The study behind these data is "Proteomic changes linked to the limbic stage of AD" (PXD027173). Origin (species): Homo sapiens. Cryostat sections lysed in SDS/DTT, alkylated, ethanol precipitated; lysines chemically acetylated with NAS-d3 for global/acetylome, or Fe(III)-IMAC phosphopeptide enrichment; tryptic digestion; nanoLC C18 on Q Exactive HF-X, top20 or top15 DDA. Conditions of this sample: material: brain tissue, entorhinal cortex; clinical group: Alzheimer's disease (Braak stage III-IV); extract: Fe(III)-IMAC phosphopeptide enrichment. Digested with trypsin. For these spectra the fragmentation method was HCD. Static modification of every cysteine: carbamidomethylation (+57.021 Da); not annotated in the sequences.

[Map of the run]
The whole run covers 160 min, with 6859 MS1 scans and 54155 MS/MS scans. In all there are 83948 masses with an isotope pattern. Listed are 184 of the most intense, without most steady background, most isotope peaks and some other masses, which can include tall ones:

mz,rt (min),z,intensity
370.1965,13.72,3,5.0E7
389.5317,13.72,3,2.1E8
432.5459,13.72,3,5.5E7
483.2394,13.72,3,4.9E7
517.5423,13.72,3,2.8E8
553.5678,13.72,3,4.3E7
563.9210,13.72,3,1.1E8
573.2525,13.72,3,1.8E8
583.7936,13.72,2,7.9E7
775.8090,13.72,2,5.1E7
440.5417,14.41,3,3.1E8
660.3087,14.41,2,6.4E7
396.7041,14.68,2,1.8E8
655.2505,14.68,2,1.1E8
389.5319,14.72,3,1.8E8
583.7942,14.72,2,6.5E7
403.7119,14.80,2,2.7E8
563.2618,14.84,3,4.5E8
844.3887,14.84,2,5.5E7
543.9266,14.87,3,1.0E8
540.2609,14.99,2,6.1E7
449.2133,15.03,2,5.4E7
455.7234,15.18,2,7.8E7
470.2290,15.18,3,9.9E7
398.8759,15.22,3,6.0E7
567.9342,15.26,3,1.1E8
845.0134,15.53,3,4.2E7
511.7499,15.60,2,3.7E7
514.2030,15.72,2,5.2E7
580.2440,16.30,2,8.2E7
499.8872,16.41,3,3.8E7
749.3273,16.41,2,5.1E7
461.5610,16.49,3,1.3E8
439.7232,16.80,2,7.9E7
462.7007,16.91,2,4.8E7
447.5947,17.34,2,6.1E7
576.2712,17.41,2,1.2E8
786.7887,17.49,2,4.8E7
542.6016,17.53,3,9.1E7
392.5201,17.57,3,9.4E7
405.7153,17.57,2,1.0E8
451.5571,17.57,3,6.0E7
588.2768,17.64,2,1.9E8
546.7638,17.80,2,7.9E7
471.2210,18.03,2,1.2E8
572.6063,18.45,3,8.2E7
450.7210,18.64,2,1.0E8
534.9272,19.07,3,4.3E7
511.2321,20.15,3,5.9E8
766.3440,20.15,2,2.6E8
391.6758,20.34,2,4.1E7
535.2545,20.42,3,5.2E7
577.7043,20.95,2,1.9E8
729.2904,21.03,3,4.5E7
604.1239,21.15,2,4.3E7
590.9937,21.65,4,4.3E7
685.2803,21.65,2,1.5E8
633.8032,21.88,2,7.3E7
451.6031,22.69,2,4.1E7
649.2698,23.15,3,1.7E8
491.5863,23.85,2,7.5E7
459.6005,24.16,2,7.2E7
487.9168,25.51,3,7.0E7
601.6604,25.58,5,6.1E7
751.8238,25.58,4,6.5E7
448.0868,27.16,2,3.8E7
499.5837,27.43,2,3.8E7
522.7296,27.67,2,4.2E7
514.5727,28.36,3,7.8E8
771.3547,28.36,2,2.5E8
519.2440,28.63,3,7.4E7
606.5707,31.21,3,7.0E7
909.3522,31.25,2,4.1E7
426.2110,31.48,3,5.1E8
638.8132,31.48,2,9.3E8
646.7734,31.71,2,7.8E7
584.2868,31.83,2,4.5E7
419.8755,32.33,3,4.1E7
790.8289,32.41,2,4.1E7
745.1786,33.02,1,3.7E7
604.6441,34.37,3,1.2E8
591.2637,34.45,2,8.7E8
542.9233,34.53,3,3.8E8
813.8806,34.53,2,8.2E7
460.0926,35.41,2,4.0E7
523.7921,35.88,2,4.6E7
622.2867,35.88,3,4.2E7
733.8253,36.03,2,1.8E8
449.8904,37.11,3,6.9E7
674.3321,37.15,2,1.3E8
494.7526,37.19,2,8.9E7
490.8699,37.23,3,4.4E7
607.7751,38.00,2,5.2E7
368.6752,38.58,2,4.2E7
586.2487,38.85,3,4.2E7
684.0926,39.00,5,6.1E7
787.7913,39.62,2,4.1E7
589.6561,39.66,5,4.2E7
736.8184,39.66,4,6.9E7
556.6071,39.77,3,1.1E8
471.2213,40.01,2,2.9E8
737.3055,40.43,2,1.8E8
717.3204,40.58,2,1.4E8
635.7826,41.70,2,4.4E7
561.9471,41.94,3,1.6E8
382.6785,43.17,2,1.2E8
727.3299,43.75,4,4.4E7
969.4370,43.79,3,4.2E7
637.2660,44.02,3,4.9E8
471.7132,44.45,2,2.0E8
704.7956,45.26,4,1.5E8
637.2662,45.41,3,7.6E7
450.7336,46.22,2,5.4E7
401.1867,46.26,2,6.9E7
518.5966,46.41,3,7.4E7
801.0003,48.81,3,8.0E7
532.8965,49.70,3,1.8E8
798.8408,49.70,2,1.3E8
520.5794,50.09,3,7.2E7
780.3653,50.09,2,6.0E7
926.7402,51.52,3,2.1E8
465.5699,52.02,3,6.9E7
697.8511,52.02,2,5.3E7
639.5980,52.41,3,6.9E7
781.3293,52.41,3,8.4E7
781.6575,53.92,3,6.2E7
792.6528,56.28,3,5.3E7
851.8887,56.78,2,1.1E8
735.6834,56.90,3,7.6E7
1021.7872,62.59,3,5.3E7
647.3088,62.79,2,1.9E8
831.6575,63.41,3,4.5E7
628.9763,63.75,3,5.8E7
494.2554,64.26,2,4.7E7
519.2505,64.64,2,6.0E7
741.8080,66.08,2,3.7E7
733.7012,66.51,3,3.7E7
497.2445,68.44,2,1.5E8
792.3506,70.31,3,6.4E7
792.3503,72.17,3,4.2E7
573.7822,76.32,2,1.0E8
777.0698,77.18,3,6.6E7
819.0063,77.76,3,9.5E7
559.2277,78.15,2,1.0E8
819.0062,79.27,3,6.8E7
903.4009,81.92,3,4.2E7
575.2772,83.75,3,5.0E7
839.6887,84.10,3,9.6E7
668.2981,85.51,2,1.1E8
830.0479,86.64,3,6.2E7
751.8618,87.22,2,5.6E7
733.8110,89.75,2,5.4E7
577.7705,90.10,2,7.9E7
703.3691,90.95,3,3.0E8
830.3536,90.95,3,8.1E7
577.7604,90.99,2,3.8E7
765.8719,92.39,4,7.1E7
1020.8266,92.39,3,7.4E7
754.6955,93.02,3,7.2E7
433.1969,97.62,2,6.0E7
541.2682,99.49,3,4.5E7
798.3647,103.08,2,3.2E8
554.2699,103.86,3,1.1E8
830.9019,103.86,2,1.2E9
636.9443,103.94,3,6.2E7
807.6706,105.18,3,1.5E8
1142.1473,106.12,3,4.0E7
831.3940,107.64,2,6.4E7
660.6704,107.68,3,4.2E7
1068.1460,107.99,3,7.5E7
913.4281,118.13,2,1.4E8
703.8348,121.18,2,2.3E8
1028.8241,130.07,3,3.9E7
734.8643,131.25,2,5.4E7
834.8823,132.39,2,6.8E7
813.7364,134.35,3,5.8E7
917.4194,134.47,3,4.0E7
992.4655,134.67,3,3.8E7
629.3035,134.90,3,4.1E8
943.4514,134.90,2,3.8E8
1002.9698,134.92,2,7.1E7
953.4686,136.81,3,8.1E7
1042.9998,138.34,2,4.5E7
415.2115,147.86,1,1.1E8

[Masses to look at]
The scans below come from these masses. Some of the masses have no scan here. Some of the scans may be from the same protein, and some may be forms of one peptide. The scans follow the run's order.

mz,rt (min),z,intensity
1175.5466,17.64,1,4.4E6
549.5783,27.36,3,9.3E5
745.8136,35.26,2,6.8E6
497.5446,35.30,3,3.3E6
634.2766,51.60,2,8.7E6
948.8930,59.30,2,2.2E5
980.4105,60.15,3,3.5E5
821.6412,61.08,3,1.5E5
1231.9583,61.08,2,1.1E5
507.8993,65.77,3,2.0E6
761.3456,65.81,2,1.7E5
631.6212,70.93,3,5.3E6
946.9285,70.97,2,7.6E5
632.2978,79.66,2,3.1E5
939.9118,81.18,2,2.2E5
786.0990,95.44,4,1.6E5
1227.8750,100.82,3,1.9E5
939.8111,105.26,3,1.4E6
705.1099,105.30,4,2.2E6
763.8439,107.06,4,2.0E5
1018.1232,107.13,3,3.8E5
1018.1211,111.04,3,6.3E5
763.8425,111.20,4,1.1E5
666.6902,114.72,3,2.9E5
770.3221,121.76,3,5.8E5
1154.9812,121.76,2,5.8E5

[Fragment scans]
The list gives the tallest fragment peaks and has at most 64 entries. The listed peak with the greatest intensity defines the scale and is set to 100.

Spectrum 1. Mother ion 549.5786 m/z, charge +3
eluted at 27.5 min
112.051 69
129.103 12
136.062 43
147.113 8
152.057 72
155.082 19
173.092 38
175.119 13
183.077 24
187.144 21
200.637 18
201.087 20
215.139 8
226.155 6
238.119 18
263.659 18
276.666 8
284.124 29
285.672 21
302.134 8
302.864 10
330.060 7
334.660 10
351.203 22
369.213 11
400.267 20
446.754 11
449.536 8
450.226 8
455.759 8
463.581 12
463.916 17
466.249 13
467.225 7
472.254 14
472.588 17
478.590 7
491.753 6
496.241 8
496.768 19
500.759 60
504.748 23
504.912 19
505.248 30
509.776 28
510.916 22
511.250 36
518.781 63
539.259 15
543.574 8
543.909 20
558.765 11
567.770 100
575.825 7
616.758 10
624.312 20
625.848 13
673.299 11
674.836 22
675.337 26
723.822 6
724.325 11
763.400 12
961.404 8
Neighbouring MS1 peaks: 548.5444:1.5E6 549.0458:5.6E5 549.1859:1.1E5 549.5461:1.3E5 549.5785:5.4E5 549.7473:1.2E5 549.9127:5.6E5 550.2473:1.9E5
Possible peptides:
#1 EATLGS[Phospho]PKDTS[Phospho]PKR (leaning, 75%)
#2 EATLGS[Phospho]PKDT[Phospho]SPKR (doubtful, 25%)
Fragments explained for the first candidate: 173.092 [a2], 175.119 [y1], 183.077 [b2-H2O], 200.637 [y3^2+], 201.087 [b2], 284.124 [b3-H2O], 285.672 [y5-H3PO4^2+], 302.134 [b3], 334.660 [y5^2+], 400.267 [y3], 455.759 [y8-H3PO4^2+], 504.748 [y8^2+], 539.259 [y9-H3PO4^2+], 543.574 [precursor-H2O^3+], 567.770 [y10-H3PO4^2+], 616.758 [y10^2+], 624.312 [y11-H3PO4^2+], 673.299 [y11^2+], 674.836 [y12-H3PO4^2+], 675.337 [y12-H3PO4^2+ isotope], 723.822 [y12^2+], 961.404 [b9-H2O]

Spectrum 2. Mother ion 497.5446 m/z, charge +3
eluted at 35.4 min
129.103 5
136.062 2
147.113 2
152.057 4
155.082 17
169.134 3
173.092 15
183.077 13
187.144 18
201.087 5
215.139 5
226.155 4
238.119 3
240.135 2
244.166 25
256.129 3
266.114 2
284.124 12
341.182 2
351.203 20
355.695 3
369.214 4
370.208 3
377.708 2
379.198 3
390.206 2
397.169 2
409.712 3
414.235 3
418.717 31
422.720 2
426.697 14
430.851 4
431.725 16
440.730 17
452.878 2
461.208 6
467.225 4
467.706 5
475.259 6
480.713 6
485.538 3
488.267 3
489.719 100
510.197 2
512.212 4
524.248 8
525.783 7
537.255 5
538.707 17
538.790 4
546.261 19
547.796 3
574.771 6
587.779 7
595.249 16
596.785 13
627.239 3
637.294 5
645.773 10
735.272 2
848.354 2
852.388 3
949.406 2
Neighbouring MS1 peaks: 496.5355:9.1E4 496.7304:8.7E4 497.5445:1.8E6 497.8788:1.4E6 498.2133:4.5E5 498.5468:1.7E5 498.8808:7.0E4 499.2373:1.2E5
Possible peptides:
#1 EATLGS[Phospho]PKDTS[Phospho]PK (fairly confident, 85%)
#2 EATLGS[Phospho]PKDT[Phospho]SPK (doubtful, 15%)
Fragments explained for the first candidate: 129.103 [y1-H2O], 147.113 [y1], 173.092 [a2], 183.077 [b2-H2O], 187.144 [internal TL-CO], 201.087 [b2], 215.139 [internal TL], 226.155 [y2-H2O], 244.166 [y2], 284.124 [b3-H2O], 341.182 [internal PKD], 377.708 [y7-H3PO4^2+], 397.169 [y10^3+], 414.235 [y4-H3PO4], 426.697 [y7^2+], 430.851 [y11^3+], 461.208 [y8-H3PO4^2+], 489.719 [y9-H3PO4^2+], 510.197 [y8^2+], 512.212 [y4], 538.707 [y9^2+], 546.261 [y10-H3PO4^2+], 595.249 [y10^2+], 596.785 [y11-H3PO4^2+], 627.239 [y5], 645.773 [y11^2+], 852.388 [y7]

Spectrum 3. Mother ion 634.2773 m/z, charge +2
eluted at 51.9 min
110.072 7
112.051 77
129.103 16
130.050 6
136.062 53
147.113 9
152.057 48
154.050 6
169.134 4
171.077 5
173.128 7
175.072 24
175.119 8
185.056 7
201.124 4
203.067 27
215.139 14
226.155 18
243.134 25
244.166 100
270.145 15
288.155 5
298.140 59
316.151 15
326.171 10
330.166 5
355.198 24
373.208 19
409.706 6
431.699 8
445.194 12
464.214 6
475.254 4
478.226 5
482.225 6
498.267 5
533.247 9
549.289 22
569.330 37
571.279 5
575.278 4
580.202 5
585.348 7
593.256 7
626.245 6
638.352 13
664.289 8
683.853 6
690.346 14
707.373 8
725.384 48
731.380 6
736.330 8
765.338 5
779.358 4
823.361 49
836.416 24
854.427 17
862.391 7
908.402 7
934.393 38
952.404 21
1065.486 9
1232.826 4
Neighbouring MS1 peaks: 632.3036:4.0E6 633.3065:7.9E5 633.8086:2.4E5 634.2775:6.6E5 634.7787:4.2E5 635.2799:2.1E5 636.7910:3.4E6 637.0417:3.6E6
Possible peptides:
#1 DSLESS[Phospho]PVEPK (confident, 99%)
Peaks accounted for: 129.103 [y1-H2O], 147.113 [y1], 173.128 [internal SL-CO], 175.072 [a2], 185.056 [b2-H2O], 201.124 [internal SL], 203.067 [b2], 215.139 [internal LE-CO], 226.155 [y2-H2O], 243.134 [internal LE], 244.166 [y2], 288.155 [a3], 298.140 [b3-H2O], 316.151 [b3], 326.171 [internal PVE], 330.166 [internal SLE], 355.198 [y3-H2O], 373.208 [y3], 445.194 [b4], 533.247 [y9^2+], 569.330 [y5], 638.352 [y6-H3PO4], 725.384 [y7-H3PO4], 736.330 [y6], 823.361 [y7], 854.427 [y8-H3PO4], 934.393 [y8-H2O], 952.404 [y8], 1065.486 [y9]

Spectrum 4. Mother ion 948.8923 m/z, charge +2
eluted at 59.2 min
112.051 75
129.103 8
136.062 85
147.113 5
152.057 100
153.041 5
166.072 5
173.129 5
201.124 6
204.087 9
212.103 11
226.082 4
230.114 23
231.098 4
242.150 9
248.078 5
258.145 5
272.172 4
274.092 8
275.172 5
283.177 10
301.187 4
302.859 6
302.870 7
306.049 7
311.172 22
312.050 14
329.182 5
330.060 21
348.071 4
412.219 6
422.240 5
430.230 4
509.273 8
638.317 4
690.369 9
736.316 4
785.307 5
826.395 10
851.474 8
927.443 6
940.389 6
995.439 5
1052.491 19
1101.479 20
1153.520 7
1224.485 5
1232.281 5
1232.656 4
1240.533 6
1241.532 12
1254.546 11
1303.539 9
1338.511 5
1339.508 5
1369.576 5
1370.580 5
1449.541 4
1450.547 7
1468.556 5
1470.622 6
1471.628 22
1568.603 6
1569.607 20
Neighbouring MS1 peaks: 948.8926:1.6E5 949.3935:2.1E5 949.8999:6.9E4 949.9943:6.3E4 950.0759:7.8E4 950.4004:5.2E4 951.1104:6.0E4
Possible peptides:
#1 GATVTEDS[Phospho]ETSTESFQK (fairly confident, 95%)
Peaks accounted for: 129.103 [y1-H2O], 147.113 [y1], 212.103 [b3-H2O], 230.114 [b3], 258.145 [y2-NH3], 275.172 [y2], 301.187 [a4], 311.172 [b4-H2O], 329.182 [b4], 412.219 [b5-H2O], 422.240 [y3], 430.230 [b5], 509.273 [y4], 638.317 [y5], 826.395 [y7], 927.443 [y8], 1240.533 [y11-H3PO4], 1338.511 [y11], 1339.508 [y11 isotope], 1369.576 [y12-H3PO4], 1370.580 [y12-H3PO4 isotope], 1449.541 [y12-H2O], 1470.622 [y13-H3PO4], 1568.603 [y13]

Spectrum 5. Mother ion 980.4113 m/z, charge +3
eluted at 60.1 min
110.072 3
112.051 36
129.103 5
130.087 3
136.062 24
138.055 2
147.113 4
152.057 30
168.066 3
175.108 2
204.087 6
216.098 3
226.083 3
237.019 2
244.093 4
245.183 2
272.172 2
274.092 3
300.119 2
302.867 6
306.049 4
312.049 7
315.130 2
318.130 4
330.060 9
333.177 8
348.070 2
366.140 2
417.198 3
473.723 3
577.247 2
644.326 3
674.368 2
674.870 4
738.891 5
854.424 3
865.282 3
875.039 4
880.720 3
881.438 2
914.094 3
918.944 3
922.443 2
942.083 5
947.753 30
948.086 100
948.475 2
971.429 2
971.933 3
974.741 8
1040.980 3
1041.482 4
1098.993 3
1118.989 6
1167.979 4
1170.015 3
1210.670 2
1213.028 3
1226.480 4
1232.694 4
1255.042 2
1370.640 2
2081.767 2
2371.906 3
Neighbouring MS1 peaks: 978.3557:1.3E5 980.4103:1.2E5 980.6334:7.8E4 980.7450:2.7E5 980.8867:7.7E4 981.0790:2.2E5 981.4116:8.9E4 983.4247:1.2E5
Possible peptides:
#1 TTDVSTPKPAVIHECAEEDDS[Phospho]EN[Deamidated]GEK (fairly confident, 90%)
Peaks accounted for: 110.072 [immonium H], 129.103 [y1-H2O], 130.087 [y1-NH3], 147.113 [y1], 175.108 [a2], 300.119 [b3-H2O], 318.130 [b3], 333.177 [y3], 417.198 [b4], 577.247 [y5], 674.368 [b13^2+], 738.891 [b14^2+], 854.424 [b16^2+], 865.282 [y14^2+], 918.944 [b17^2+], 947.753 [precursor-H3PO4^3+], 974.741 [precursor-NH3^3+], 1040.980 [b19^2+], 1041.482 [b19^2+ isotope], 1118.989 [y20-H3PO4^2+], 1167.979 [y20^2+], 1210.670 [b12], 1213.028 [y22-H3PO4^2+], 1255.042 [b23-H3PO4^2+]

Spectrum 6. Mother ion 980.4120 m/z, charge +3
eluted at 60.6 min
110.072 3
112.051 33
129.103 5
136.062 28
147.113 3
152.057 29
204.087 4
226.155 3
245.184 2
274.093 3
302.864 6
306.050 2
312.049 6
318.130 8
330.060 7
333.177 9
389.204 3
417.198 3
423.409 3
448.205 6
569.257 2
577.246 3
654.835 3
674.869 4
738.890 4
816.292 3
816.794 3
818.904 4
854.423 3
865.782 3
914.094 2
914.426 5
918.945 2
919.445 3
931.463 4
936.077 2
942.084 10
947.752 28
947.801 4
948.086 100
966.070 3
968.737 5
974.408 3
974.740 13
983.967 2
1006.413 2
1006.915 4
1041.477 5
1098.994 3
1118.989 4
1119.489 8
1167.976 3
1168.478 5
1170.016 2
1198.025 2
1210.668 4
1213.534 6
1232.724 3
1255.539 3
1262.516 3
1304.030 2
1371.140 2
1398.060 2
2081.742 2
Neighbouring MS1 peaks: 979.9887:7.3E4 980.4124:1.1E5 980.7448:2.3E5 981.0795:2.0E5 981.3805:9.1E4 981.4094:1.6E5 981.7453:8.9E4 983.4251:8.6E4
Same precursor as scan 5. Shared peaks include that scan's b12, b14^2+, b16^2+, b17^2+, y1, y3, y5 and y20^2+.
Possible peptides:
#1 TTDVSTPKPAVIHECAEEDDS[Phospho]EN[Deamidated]GEK (fairly confident, 90%)
Peaks accounted for: 110.072 [immonium H], 129.103 [y1-H2O], 147.113 [y1], 318.130 [b3], 333.177 [y3], 389.204 [a4], 417.198 [b4], 448.205 [y4], 577.246 [y5], 738.890 [b14^2+], 816.292 [y14-H3PO4^2+], 816.794 [y14-H3PO4^2+ isotope], 818.904 [b15^2+], 854.423 [b16^2+], 918.945 [b17^2+], 919.445 [b17^2+ isotope], 947.752 [precursor-H3PO4^3+], 974.408 [precursor-H2O^3+], 974.740 [precursor-NH3^3+], 1006.413 [y18-H3PO4^2+], 1006.915 [y18-H3PO4^2+ isotope], 1118.989 [y20-H3PO4^2+], 1119.489 [y20-H3PO4^2+ isotope], 1167.976 [y20^2+], 1168.478 [y20^2+ isotope], 1210.668 [b12], 1304.030 [b23^2+]

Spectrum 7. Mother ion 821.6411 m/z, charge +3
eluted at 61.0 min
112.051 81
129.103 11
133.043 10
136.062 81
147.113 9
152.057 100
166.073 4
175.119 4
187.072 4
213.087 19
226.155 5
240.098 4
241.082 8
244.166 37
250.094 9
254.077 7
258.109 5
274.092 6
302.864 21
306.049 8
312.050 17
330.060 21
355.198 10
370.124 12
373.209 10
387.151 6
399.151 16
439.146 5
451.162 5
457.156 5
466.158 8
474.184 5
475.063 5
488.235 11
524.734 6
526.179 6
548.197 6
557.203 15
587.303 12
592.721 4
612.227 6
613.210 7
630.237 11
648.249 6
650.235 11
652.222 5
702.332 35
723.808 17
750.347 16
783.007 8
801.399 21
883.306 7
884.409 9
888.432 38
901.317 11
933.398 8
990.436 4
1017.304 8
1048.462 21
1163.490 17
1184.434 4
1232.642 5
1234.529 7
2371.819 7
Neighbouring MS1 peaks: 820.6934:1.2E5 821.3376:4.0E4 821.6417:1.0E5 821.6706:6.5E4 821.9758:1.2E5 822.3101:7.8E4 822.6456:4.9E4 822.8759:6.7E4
Possible peptides:
#1 QEESSSS[Phospho]SDPDADCSVDVDEPK (tentative, 50%)
#2 QEESSSSS[Phospho]DPDADCSVDVDEPK (doubtful, 30%)
#3 QEESS[Phospho]SSSDPDADCSVDVDEPK (doubtful, 10%)
#4 QEESSS[Phospho]SSDPDADCSVDVDEPK (doubtful, 5%)
Fragments explained for the first candidate: 129.103 [y1-H2O], 133.043 [immonium C(cam)], 147.113 [y1], 226.155 [y2-H2O], 240.098 [b2-H2O], 241.082 [b2-NH3], 244.166 [y2], 258.109 [b2], 355.198 [y3-H2O], 370.124 [b3-NH3], 373.209 [y3], 387.151 [b3], 399.151 [internal DPDA], 457.156 [b4-NH3], 474.184 [b4], 488.235 [y4], 524.734 [y9^2+], 587.303 [y5], 630.237 [b6-H2O], 648.249 [b6], 702.332 [y6], 723.808 [y13^2+], 801.399 [y7], 888.432 [y8], 1017.304 [b9], 1048.462 [y9], 1163.490 [y10], 1234.529 [y11]

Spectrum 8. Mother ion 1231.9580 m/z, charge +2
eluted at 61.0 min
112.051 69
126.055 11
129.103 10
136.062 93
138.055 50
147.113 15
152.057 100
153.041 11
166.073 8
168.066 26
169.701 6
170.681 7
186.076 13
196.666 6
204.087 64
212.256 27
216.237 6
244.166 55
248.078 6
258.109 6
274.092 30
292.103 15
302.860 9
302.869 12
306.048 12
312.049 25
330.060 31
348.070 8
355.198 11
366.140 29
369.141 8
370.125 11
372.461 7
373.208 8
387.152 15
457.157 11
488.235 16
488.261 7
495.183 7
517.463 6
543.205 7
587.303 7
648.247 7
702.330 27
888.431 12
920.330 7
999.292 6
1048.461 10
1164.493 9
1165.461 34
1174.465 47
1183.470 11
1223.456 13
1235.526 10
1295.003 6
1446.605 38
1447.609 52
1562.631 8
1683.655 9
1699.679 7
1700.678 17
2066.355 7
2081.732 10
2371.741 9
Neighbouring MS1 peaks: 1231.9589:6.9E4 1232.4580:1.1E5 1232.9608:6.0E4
Possible peptides:
#1 QEESSSS[Phospho]SDPDADCSVDVDEPK (tentative, 60%)
#2 QEESSSSS[Phospho]DPDADCSVDVDEPK (doubtful, 35%)
Fragments explained for the first candidate: 129.103 [y1-H2O], 147.113 [y1], 244.166 [y2], 258.109 [b2], 355.198 [y3-H2O], 369.141 [b3-H2O], 370.125 [b3-NH3], 373.208 [y3], 387.152 [b3], 457.157 [b4-NH3], 488.235 [y4], 543.205 [b5-H2O], 587.303 [y5], 648.247 [b6], 702.330 [y6], 888.431 [y8], 999.292 [b9-H2O], 1048.461 [y9], 1446.605 [y13], 1447.609 [y13 isotope]

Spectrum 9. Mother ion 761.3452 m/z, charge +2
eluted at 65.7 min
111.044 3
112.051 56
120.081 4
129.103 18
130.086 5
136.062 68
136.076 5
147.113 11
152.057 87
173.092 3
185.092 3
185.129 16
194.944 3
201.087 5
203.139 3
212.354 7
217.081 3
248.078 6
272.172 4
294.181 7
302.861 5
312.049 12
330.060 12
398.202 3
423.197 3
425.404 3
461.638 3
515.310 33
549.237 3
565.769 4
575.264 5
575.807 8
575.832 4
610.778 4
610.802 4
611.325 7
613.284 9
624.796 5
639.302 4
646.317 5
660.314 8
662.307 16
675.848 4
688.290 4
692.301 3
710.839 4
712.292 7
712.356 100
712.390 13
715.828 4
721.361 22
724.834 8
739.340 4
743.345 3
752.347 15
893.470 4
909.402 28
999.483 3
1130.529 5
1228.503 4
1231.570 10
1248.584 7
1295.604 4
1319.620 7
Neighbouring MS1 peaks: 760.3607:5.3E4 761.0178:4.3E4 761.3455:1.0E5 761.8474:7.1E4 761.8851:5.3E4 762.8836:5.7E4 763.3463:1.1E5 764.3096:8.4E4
Possible peptides:
#1 KRFT[Phospho]PEEEMFK (confident, 99%)
Peaks accounted for: 120.081 [immonium F], 129.103 [y1-H2O], 130.086 [y1-NH3], 147.113 [y1], 294.181 [y2], 515.310 [b4-H3PO4], 549.237 [b8^2+], 565.769 [b9-H3PO4^2+], 613.284 [b4], 639.302 [b10-H3PO4^2+], 688.290 [b10^2+], 712.356 [precursor-H3PO4^2+], 909.402 [y7], 999.483 [b8-H3PO4], 1130.529 [b9-H3PO4], 1228.503 [b9], 1295.604 [y10-H3PO4]

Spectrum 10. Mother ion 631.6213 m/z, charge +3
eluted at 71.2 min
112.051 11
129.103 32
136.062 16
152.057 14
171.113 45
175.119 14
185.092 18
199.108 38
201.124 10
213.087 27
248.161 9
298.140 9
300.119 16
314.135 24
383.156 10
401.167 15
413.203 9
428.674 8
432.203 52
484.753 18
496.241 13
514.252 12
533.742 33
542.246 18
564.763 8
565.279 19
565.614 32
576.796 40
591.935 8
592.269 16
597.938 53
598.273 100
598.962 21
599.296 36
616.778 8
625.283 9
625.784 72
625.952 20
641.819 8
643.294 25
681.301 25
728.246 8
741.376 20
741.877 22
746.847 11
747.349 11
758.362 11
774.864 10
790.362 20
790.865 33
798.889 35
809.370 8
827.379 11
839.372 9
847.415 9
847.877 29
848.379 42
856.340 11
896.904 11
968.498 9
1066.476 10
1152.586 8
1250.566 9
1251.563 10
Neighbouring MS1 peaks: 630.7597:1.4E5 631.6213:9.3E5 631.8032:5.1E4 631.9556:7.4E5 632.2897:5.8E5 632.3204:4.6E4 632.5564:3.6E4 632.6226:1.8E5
Possible peptides:
#1 TPDSLEPSPLKES[Phospho]PCR (confident, 99%)
Peaks accounted for: 171.113 [a2], 175.119 [y1], 185.092 [internal PS], 199.108 [b2], 201.124 [internal SL], 213.087 [internal PD], 300.119 [internal PDS], 314.135 [b3], 383.156 [b4-H2O], 401.167 [b4], 413.203 [internal PDSL], 428.674 [y6^2+], 432.203 [y3], 484.753 [y8-H3PO4^2+], 496.241 [b5-H2O], 514.252 [b5], 533.742 [y8^2+], 542.246 [internal PDSLE], 576.796 [y10-H3PO4^2+], 597.938 [y15^3+], 598.273 [y15^3+ isotope], 598.962 [precursor-H3PO4^3+], 599.296 [precursor-H3PO4^3+ isotope], 616.778 [y10-H2O^2+], 625.283 [b6-H2O], 625.784 [y10^2+], 625.952 [precursor-NH3^3+], 643.294 [b6], 681.301 [y11-H2O^2+], 728.246 [y5], 741.376 [y13-H3PO4^2+], 741.877 [y13-H3PO4^2+ isotope], 746.847 [y12^2+], 747.349 [y12^2+ isotope], 758.362 [y6-H3PO4], 790.362 [y13^2+], 790.865 [y13^2+ isotope], 798.889 [y14-H3PO4^2+], 809.370 [b8-H2O], 827.379 [b8], 839.372 [y14-NH3^2+], 847.415 [y15-H3PO4^2+], 847.877 [y14^2+], 848.379 [y14^2+ isotope], 856.340 [y6], 968.498 [y8-H3PO4], 1066.476 [y8], 1152.586 [y10-H3PO4], 1250.566 [y10], 1251.563 [y10 isotope]

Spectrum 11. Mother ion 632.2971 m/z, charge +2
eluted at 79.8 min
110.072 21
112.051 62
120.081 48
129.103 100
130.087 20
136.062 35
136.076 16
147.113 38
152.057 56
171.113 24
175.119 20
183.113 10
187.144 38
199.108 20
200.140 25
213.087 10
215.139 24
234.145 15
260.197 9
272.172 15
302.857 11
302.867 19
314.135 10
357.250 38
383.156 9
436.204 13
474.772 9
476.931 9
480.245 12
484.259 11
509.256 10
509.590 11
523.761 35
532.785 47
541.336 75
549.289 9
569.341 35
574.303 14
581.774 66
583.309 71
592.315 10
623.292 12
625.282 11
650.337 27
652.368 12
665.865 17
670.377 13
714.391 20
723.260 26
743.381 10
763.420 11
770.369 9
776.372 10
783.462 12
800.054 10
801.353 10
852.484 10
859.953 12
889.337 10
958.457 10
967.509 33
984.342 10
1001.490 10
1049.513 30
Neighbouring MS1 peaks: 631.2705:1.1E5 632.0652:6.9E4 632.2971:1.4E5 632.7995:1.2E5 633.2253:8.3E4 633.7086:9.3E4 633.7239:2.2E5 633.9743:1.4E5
Possible peptides:
#1 TPDS[Phospho]LEPSPLK (confident, 99%)
Peaks accounted for: 129.103 [y1-H2O], 130.087 [y1-NH3], 147.113 [y1], 171.113 [a2], 199.108 [b2], 260.197 [y2], 314.135 [b3], 357.250 [y3], 383.156 [b4-H3PO4], 484.259 [y9-H3PO4^2+], 532.785 [y10-H3PO4^2+], 541.336 [y5], 581.774 [y10^2+], 583.309 [precursor-H3PO4^2+], 623.292 [precursor-H2O^2+], 625.282 [b6-H3PO4], 652.368 [y6-H2O], 670.377 [y6], 723.260 [b6], 783.462 [y7], 852.484 [y8-H3PO4], 889.337 [b8-H2O], 967.509 [y9-H3PO4]

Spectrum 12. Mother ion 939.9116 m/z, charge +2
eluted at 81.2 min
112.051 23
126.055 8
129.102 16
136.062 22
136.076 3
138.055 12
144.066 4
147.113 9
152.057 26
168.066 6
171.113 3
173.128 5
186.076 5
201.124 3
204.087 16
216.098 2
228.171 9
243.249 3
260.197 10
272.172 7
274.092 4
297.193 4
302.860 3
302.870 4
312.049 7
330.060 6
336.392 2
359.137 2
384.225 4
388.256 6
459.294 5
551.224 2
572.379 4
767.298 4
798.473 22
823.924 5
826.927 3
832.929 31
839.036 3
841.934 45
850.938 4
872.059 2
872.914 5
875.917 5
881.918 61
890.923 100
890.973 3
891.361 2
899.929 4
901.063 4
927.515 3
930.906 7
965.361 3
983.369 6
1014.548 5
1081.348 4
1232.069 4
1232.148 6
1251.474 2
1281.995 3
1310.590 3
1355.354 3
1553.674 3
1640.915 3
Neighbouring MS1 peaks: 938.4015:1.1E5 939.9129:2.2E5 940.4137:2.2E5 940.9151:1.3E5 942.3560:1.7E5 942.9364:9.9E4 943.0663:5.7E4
Possible peptides:
#1 KVS[Phospho]SSS[Phospho]ESEPELAQLK (tentative, 50%)
#2 KVS[Phospho]SS[Phospho]SESEPELAQLK (doubtful, 20%)
#3 KVSSS[Phospho]S[Phospho]ESEPELAQLK (doubtful, 10%)
#4 KVSS[Phospho]SS[Phospho]ESEPELAQLK (doubtful, 5%)
Fragments explained for the first candidate: 129.102 [y1-H2O], 147.113 [y1], 228.171 [b2], 260.197 [y2], 297.193 [b3-H3PO4], 384.225 [b4-H3PO4], 388.256 [y3], 459.294 [y4], 551.224 [b5-H2O], 572.379 [y5], 767.298 [b7-H3PO4], 798.473 [y7], 890.923 [precursor-H3PO4^2+], 927.515 [y8], 930.906 [precursor-H2O^2+], 983.369 [b9-H3PO4], 1014.548 [y9], 1081.348 [b9], 1310.590 [y11], 1553.674 [y14-H3PO4]

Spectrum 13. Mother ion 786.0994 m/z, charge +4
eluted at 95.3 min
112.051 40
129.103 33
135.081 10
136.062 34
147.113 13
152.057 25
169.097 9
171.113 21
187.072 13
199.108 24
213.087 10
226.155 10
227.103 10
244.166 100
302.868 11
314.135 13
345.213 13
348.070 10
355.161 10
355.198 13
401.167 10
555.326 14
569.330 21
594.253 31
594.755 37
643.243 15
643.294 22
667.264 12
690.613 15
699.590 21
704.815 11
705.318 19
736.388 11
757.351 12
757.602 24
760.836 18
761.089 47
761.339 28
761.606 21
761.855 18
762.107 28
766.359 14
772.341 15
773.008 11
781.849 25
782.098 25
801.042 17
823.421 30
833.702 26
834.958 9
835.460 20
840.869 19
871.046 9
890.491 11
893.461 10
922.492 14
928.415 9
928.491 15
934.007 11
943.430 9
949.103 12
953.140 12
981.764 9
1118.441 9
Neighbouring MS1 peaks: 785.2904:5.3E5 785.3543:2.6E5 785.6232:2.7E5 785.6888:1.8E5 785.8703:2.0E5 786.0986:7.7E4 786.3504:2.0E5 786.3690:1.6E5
Possible peptides:
#1 TPDSLEPS[Phospho]PLKESPCRDSLESS[Phospho]PVEPK (doubtful, 20%)
#2 TPDSLEPSPLKES[Phospho]PCRDSLESS[Phospho]PVEPK (doubtful, 15%)
#3 TPDSLEPS[Phospho]PLKESPCRDSLES[Phospho]SPVEPK (doubtful, 15%)
#4 TPDSLEPSPLKES[Phospho]PCRDSLES[Phospho]SPVEPK (doubtful, 10%)
Fragments explained for the first candidate: 129.103 [y1-H2O], 147.113 [y1], 171.113 [a2], 199.108 [b2], 226.155 [y2-H2O], 244.166 [y2], 314.135 [b3], 355.198 [y3-H2O], 401.167 [b4], 569.330 [y5], 643.294 [b6], 760.836 [y26^4+], 761.089 [y26^4+ isotope], 761.339 [y26^4+ 2nd isotope], 761.606 [precursor-H3PO4^4+], 761.855 [precursor-H3PO4^4+ isotope], 762.107 [precursor-H3PO4^4+ 2nd isotope], 781.849 [precursor-NH3^4+], 782.098 [precursor-NH3^4+ isotope], 833.702 [y21^3+], 840.869 [y14^2+], 943.430 [y24^3+], 981.764 [y25^3+]

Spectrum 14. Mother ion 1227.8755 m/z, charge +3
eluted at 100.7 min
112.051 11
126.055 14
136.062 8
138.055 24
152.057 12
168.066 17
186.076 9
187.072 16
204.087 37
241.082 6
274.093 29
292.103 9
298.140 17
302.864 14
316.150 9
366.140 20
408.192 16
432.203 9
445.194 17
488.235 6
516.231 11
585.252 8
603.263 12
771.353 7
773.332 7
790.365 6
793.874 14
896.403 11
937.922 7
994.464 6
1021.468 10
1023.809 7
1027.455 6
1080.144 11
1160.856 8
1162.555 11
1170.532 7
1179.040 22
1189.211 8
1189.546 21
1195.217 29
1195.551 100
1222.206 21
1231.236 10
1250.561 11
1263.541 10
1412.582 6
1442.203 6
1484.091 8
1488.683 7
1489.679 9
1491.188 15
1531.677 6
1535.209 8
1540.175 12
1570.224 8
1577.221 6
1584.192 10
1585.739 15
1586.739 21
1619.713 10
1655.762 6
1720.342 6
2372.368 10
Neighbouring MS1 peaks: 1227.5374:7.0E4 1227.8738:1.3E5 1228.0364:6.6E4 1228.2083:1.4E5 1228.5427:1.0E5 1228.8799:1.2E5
Relative to scan 10, the neutral mass is about 1788.76 Da heavier. Recurring here: that scan's y3, y10 and y13^2+.
Possible peptides:
#1 DSLEASPVLEDNSSHKT[Phospho]PDSLEPSPLKES[Phospho]PCR (leaning, 65%)
#2 DSLEASPVLEDNSSHKT[Phospho]PDSLEPS[Phospho]PLKESPCR (doubtful, 20%)
Fragments explained for the first candidate: 298.140 [b3-H2O], 316.150 [b3], 432.203 [y3], 445.194 [b4], 488.235 [a5], 516.231 [b5], 585.252 [b6-H2O], 603.263 [b6], 790.365 [y13^2+], 896.403 [y15^2+], 937.922 [y16-H3PO4^2+], 1195.217 [precursor-H3PO4^3+], 1195.551 [precursor-H3PO4^3+ isotope], 1222.206 [precursor-NH3^3+], 1250.561 [y10], 1263.541 [y21^2+], 1491.188 [y26-H3PO4^2+], 1531.677 [y26-NH3^2+], 1540.175 [y26^2+], 1570.224 [y28-H3PO4^2+]

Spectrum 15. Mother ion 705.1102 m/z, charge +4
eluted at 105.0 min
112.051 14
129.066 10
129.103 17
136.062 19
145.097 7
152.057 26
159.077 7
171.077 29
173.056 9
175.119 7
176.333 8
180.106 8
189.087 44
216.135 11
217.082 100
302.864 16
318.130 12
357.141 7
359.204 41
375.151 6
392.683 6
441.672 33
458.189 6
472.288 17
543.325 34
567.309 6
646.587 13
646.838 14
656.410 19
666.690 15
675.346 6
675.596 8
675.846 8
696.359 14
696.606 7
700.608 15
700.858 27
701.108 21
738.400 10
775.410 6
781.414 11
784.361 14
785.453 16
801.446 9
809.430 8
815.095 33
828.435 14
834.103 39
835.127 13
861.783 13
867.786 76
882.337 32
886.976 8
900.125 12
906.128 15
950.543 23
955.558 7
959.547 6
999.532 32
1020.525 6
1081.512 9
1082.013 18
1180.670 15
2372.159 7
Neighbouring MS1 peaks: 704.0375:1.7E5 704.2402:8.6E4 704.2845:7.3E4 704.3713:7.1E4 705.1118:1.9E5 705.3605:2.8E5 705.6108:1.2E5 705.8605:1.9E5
Possible peptides:
#1 TDTGTESKPQGVIRS[Phospho]PQGLELALPSR (confident, 99%)
Peaks accounted for: 159.077 [internal TG], 175.119 [y1], 180.106 [y3^2+], 189.087 [a2], 216.135 [internal SK], 217.082 [b2], 318.130 [b3], 357.141 [b4-H2O], 359.204 [y3], 375.151 [b4], 458.189 [b5-H2O], 472.288 [y4], 543.325 [y5], 656.410 [y6], 666.690 [y18^3+], 700.608 [precursor-H2O^4+], 700.858 [precursor-NH3^4+], 701.108 [precursor-NH3^4+ isotope], 738.400 [y20^3+], 781.414 [y21^3+], 785.453 [y7], 815.095 [y22^3+], 834.103 [y23^3+], 867.786 [y24^3+], 886.976 [y16^2+], 906.128 [y25^3+], 950.543 [y18-H3PO4^2+], 955.558 [y9], 999.532 [y18^2+], 1081.512 [b20^2+], 1082.013 [b20^2+ isotope], 1180.670 [y11]

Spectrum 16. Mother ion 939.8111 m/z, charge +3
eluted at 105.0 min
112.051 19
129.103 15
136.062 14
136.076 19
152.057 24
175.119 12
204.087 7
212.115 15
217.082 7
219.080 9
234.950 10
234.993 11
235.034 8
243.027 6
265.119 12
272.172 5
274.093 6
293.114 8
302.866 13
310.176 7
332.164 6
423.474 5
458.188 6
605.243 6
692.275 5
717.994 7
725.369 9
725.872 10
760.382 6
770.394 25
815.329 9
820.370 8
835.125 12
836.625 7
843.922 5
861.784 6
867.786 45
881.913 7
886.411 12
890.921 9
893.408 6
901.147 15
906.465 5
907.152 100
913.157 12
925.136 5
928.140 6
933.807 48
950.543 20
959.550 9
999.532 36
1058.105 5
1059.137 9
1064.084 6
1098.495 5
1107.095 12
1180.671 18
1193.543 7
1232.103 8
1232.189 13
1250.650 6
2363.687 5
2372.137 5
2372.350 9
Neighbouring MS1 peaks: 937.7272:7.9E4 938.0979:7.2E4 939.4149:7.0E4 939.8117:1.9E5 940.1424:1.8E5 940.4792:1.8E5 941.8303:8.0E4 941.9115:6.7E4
The same neutral mass as scan 15, in a different charge state and at about the same time. Recurring here: scan 15's b2, y1, y11, y18^2+ and y24^3+.
Possible peptides:
#1 TDTGTESKPQGVIRS[Phospho]PQGLELALPSR (fairly confident, 90%)
Peaks accounted for: 175.119 [y1], 217.082 [b2], 458.188 [b5-H2O], 605.243 [b6], 692.275 [b7], 770.394 [b15-H3PO4^2+], 820.370 [b8], 867.786 [y24^3+], 907.152 [precursor-H3PO4^3+], 933.807 [precursor-H2O^3+], 950.543 [y18-H3PO4^2+], 999.532 [y18^2+], 1058.105 [y20-H3PO4^2+], 1107.095 [y20^2+], 1180.671 [y11], 1250.650 [y23^2+]

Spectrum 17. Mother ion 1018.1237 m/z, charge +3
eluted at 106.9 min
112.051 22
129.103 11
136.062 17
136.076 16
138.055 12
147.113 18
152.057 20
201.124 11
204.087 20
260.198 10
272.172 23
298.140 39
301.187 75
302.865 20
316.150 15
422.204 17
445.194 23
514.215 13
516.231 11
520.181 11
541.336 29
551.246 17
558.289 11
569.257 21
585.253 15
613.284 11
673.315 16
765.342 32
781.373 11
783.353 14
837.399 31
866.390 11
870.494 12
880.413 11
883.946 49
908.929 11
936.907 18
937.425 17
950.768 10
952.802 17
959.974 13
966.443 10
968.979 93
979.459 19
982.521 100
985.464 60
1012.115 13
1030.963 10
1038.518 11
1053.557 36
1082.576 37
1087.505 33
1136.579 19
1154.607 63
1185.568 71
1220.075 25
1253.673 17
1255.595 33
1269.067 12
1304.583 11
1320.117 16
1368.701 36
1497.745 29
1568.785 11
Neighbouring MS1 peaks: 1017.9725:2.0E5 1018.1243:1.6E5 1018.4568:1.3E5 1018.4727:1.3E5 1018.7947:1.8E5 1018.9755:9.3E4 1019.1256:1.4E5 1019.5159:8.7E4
Relative to scan 11, the neutral mass is about 1788.77 Da heavier. Recurring here: that scan's y1, y2 and y5.
Possible peptides:
#1 DSLEAS[Phospho]PVLEDNSSHKT[Phospho]PDSLEPSPLK (tentative, 60%)
#2 DSLEAS[Phospho]PVLEDNSS[Phospho]HKTPDSLEPSPLK (doubtful, 20%)
#3 DSLEAS[Phospho]PVLEDNS[Phospho]SHKTPDSLEPSPLK (doubtful, 20%)
Fragments explained for the first candidate: 129.103 [y1-H2O], 147.113 [y1], 260.198 [y2], 298.140 [b3-H2O], 316.150 [b3], 445.194 [b4], 516.231 [b5], 541.336 [y5], 585.253 [b6-H3PO4], 781.373 [b8-H3PO4], 870.494 [y8], 908.929 [y16^2+], 936.907 [b17-H3PO4^2+], 950.768 [y25^3+], 966.443 [y17^2+], 985.464 [precursor-H3PO4^3+], 1012.115 [precursor-H2O^3+], 1030.963 [y18^2+], 1038.518 [y19-H3PO4^2+], 1082.576 [y10], 1087.505 [y19^2+], 1136.579 [y21-H3PO4^2+], 1185.568 [y21^2+], 1220.075 [y22-H3PO4^2+], 1255.595 [y23-H3PO4^2+], 1269.067 [y22^2+], 1304.583 [y23^2+], 1320.117 [y24-H3PO4^2+]

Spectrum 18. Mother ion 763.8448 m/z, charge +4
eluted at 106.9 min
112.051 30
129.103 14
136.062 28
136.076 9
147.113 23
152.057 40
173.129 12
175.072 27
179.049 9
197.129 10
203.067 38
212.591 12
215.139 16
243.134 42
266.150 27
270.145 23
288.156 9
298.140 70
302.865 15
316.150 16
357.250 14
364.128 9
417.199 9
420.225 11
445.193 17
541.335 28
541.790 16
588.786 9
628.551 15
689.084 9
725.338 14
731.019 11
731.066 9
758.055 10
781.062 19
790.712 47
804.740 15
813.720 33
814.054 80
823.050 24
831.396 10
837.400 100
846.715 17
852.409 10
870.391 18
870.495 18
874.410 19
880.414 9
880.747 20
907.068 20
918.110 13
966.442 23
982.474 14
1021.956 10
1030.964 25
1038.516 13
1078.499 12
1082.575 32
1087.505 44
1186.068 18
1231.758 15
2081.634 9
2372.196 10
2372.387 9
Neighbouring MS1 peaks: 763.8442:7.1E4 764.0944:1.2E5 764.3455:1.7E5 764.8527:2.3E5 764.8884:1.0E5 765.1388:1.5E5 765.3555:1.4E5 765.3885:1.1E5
Possible peptides:
#1 DSLEAS[Phospho]PVLEDNSSHKT[Phospho]PDSLEPSPLK (tentative, 45%)
#2 DSLEAS[Phospho]PVLEDNS[Phospho]SHKTPDSLEPSPLK (doubtful, 20%)
#3 DSLEAS[Phospho]PVLEDNSS[Phospho]HKTPDSLEPSPLK (doubtful, 20%)
Fragments explained for the first candidate: 129.103 [y1-H2O], 147.113 [y1], 175.072 [a2], 203.067 [b2], 288.156 [a3], 298.140 [b3-H2O], 316.150 [b3], 357.250 [y3], 364.128 [internal S[Phospho]PV], 417.199 [a4], 445.193 [b4], 541.335 [y5], 541.790 [y10^2+], 725.338 [y19^3+], 790.712 [y21^3+], 870.495 [y8], 966.442 [y17^2+], 1021.956 [y18-H2O^2+], 1030.964 [y18^2+], 1038.516 [y19-H3PO4^2+], 1078.499 [y19-H2O^2+], 1082.575 [y10], 1087.505 [y19^2+]

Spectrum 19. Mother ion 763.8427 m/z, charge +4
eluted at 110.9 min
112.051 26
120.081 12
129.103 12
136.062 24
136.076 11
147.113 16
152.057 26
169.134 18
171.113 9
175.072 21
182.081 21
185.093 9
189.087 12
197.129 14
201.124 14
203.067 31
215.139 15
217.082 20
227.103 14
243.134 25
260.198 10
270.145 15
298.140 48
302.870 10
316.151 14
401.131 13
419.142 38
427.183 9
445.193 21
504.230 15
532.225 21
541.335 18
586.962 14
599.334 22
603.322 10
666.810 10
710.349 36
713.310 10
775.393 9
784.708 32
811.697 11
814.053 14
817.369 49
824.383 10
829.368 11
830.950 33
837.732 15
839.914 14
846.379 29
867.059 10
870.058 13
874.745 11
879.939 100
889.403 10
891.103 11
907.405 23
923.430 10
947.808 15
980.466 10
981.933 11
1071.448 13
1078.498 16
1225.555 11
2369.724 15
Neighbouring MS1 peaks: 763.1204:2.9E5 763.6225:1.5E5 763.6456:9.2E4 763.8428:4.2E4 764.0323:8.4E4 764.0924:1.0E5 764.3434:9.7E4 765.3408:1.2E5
Possible peptides:
#1 DSLEASPVLEDNSSHKT[Phospho]PDS[Phospho]LEPSPLK (tentative, 40%)
#2 DSLEASPVLEDNS[Phospho]SHKT[Phospho]PDSLEPSPLK (doubtful, 15%)
#3 DSLEASPVLEDNSS[Phospho]HKT[Phospho]PDSLEPSPLK (doubtful, 15%)
#4 DSLEASPVLEDNS[Phospho]SHKTPDS[Phospho]LEPSPLK (doubtful, 5%)
Fragments explained for the first candidate: 129.103 [y1-H2O], 147.113 [y1], 175.072 [a2], 203.067 [b2], 260.198 [y2], 298.140 [b3-H2O], 316.151 [b3], 427.183 [b4-H2O], 445.193 [b4], 541.335 [y5], 817.369 [y21^3+], 846.379 [y22^3+], 870.058 [y23^3+], 1078.498 [y19-H3PO4^2+], 1225.555 [y21^2+]

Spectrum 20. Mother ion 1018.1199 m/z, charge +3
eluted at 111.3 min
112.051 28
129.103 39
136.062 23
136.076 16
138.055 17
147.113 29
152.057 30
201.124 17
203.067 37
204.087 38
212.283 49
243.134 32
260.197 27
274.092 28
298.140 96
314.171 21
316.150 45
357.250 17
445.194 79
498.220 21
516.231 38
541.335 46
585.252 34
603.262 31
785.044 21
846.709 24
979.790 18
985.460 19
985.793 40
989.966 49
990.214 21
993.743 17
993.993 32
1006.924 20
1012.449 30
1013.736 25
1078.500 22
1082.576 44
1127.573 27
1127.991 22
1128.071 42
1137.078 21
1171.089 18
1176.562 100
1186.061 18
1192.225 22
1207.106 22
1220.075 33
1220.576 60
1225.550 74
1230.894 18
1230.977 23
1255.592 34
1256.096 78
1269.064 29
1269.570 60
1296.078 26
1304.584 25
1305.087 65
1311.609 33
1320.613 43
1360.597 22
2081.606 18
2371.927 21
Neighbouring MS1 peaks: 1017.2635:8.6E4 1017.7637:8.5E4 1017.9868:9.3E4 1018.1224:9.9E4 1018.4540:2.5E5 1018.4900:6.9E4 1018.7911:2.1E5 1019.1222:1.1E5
Possible peptides:
#1 DSLEASPVLEDNSS[Phospho]HKT[Phospho]PDSLEPSPLK (tentative, 40%)
#2 DSLEASPVLEDNS[Phospho]SHKT[Phospho]PDSLEPSPLK (doubtful, 35%)
#3 DSLEASPVLEDNS[Phospho]S[Phospho]HKTPDSLEPSPLK (doubtful, 10%)
Fragments explained for the first candidate: 129.103 [y1-H2O], 147.113 [y1], 201.124 [internal SL], 203.067 [b2], 243.134 [internal LE], 260.197 [y2], 298.140 [b3-H2O], 314.171 [internal LEA], 316.150 [b3], 357.250 [y3], 445.194 [b4], 498.220 [b5-H2O], 516.231 [b5], 541.335 [y5], 585.252 [b6-H2O], 603.262 [b6], 985.460 [precursor-H3PO4^3+], 985.793 [precursor-H3PO4^3+ isotope], 1012.449 [precursor-NH3^3+], 1078.500 [y19-H3PO4^2+], 1082.576 [y10], 1176.562 [y21-H3PO4^2+], 1220.075 [y22-H3PO4^2+], 1220.576 [y22-H3PO4^2+ isotope], 1225.550 [y21^2+], 1255.592 [y23-H3PO4^2+], 1256.096 [y23-H3PO4^2+ isotope], 1269.064 [y22^2+], 1269.570 [y22^2+ isotope], 1296.078 [y23-NH3^2+], 1304.584 [y23^2+], 1305.087 [y23^2+ isotope], 1360.597 [y24-NH3^2+]

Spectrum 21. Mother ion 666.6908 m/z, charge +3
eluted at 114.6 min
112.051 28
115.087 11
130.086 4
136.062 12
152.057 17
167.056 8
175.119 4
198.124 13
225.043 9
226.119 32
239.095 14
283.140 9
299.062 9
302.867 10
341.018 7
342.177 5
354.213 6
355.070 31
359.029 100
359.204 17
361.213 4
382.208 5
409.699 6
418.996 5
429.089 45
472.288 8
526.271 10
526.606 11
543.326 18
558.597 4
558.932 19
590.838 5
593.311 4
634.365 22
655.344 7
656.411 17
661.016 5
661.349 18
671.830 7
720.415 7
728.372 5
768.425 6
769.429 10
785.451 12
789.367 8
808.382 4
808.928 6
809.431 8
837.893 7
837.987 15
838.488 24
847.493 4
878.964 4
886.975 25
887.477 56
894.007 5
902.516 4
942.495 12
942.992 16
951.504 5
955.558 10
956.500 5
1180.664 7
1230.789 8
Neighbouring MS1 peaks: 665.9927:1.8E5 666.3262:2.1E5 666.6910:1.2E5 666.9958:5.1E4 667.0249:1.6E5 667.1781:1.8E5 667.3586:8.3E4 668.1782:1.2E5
Relative to scan 15, the neutral mass is about 819.36 Da lighter. Recurring here: scan 15's y3, y4, y5, y6, y7, y9, y11 and y16^2+. Moved by the same mass, divided by the ion's charge: scan 15's b20^2+ to 671.830 (b12^2+ here).
Possible peptides:
#1 PQGVIRS[Phospho]PQGLELALPSR (confident, 99%)
Peaks accounted for: 175.119 [y1], 198.124 [a2], 226.119 [b2], 283.140 [b3], 342.177 [y3-NH3], 354.213 [a4], 359.204 [y3], 382.208 [b4], 409.699 [b7^2+], 472.288 [y4], 543.326 [y5], 590.838 [y11^2+], 634.365 [b6-NH3], 656.411 [y6], 661.016 [precursor-NH3^3+], 671.830 [b12^2+], 720.415 [b7-H3PO4], 728.372 [b13^2+], 768.425 [y7-NH3], 785.451 [y7], 808.928 [y14^2+], 809.431 [y14^2+ isotope], 837.987 [y16-H3PO4^2+], 838.488 [y16-H3PO4^2+ isotope], 886.975 [y16^2+], 942.495 [y17-NH3^2+], 942.992 [y17-NH3^2+ isotope], 955.558 [y9], 1180.664 [y11]

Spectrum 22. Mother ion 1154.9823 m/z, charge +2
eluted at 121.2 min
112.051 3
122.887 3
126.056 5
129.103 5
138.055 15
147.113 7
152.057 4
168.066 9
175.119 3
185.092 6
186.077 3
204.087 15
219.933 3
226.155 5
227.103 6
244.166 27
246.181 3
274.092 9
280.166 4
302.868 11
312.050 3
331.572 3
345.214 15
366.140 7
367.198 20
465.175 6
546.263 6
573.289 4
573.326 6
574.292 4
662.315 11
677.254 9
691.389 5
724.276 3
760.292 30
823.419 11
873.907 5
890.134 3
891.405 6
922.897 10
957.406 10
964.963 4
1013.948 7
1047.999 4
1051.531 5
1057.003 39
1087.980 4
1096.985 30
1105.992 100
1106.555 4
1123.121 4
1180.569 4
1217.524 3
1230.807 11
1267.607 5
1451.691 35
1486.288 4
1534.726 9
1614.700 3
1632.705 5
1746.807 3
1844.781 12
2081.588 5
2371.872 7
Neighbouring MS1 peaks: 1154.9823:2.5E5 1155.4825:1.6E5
Possible peptides:
#1 SPLS[Phospho]PDT[Phospho]PSSEEVSYEVTPK (confident, 99%)
Peaks accounted for: 129.103 [y1-H2O], 147.113 [y1], 185.092 [b2], 226.155 [y2-H2O], 244.166 [y2], 280.166 [b3-H2O], 345.214 [y3], 367.198 [b4-H3PO4], 465.175 [b4], 573.326 [y5], 677.254 [b6], 760.292 [b7-H3PO4], 823.419 [y7], 873.907 [y16-H3PO4^2+], 922.897 [y16^2+], 957.406 [y17-H3PO4^2+], 1013.948 [y18-H3PO4^2+], 1051.531 [y9], 1105.992 [precursor-H3PO4^2+], 1180.569 [y10], 1267.607 [y11], 1451.691 [y13], 1534.726 [y14-H3PO4], 1614.700 [y14-H2O], 1632.705 [y14], 1746.807 [y16-H3PO4], 1844.781 [y16]

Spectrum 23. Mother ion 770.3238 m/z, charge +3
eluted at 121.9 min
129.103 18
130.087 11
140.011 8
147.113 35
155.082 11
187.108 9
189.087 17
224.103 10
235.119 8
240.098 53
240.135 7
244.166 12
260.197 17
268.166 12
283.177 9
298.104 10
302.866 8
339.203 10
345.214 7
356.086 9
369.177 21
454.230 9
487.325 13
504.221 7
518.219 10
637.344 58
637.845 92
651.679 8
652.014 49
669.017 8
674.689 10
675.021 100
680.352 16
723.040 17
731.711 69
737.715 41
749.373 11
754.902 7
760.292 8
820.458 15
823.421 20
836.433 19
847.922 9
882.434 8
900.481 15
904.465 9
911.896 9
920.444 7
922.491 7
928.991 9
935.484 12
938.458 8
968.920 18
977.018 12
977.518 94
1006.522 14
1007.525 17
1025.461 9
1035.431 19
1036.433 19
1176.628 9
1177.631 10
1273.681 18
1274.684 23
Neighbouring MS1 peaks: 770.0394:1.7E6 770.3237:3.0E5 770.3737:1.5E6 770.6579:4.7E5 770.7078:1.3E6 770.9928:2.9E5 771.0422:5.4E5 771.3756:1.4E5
Possible peptides:
#1 S[Phospho]PLS[Phospho]PDTPSSEEVSYEVTPK (tentative, 45%)
#2 S[Phospho]PLSPDT[Phospho]PSSEEVSYEVTPK (doubtful, 25%)
#3 SPLS[Phospho]PDT[Phospho]PSSEEVSYEVTPK (doubtful, 10%)
Fragments explained for the first candidate: 129.103 [y1-H2O], 130.087 [y1-NH3], 140.011 [a1], 147.113 [y1], 244.166 [y2], 345.214 [y3], 760.292 [b7-H3PO4], 823.421 [y7], 922.491 [y8]

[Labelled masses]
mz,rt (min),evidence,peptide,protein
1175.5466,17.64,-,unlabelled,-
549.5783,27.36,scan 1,EATLGS[Phospho]PKDTS[Phospho]PKR (site uncertain),ANK2
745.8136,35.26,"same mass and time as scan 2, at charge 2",EATLGS[Phospho]PKDTS[Phospho]PK (site uncertain),ANK2
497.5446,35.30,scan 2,EATLGS[Phospho]PKDTS[Phospho]PK (site uncertain),ANK2
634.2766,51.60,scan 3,DSLESS[Phospho]PVEPK,ANK2
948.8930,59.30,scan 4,GATVTEDS[Phospho]ETSTESFQK,ANK2
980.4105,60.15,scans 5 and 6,TTDVSTPKPAVIHECAEEDDS[Phospho]EN[Deamidated]GEK,ANK2
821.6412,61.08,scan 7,QEESSSS[Phospho]SDPDADCSVDVDEPK (site uncertain),ANK2
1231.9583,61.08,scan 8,QEESSSS[Phospho]SDPDADCSVDVDEPK (site uncertain),ANK2
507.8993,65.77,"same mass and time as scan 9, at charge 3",KRFT[Phospho]PEEEMFK,ANK2
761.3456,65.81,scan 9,KRFT[Phospho]PEEEMFK,ANK2
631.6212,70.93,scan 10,TPDSLEPSPLKES[Phospho]PCR,ANK2
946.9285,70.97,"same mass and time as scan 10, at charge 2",TPDSLEPSPLKES[Phospho]PCR,ANK2
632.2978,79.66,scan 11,TPDS[Phospho]LEPSPLK,ANK2
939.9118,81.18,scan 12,KVS[Phospho]SSS[Phospho]ESEPELAQLK (site uncertain),ANK2
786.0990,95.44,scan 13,TPDSLEPS[Phospho]PLKESPCRDSLESS[Phospho]PVEPK (only a guess),"ANK2, if the peptide is right"
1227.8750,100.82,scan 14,DSLEASPVLEDNSSHKT[Phospho]PDSLEPSPLKES[Phospho]PCR (site uncertain),ANK2
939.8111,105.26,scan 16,TDTGTESKPQGVIRS[Phospho]PQGLELALPSR,ANK2
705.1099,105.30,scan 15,TDTGTESKPQGVIRS[Phospho]PQGLELALPSR,ANK2
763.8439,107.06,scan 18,DSLEAS[Phospho]PVLEDNSSHKT[Phospho]PDSLEPSPLK (site uncertain),ANK2
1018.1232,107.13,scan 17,DSLEAS[Phospho]PVLEDNSSHKT[Phospho]PDSLEPSPLK (site uncertain),ANK2
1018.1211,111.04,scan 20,DSLEASPVLEDNSS[Phospho]HKT[Phospho]PDSLEPSPLK (site uncertain),ANK2
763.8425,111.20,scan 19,DSLEASPVLEDNSSHKT[Phospho]PDS[Phospho]LEPSPLK (only a guess),"ANK2, if the peptide is right"
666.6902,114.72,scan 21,PQGVIRS[Phospho]PQGLELALPSR,ANK2
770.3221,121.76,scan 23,S[Phospho]PLS[Phospho]PDTPSSEEVSYEVTPK (only a guess),"ANK2, if the peptide is right"
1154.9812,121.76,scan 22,SPLS[Phospho]PDT[Phospho]PSSEEVSYEVTPK,ANK2

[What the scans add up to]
- Scans 1, 2, 3, 4, 5, 6, 7, 8, 9, 10, 11, 12, 14, 15, 16, 17, 18, 20, 21 and 22: 15 peptides of Ankyrin-2 (ANK2, Q01484). These scans cover residues 2293-2323, 2391-2416, 2435-2477, 2534-2590, 2617-2638 and 2659-2674 of its 3957 residues. Scans 13, 19 and 23 may belong here too.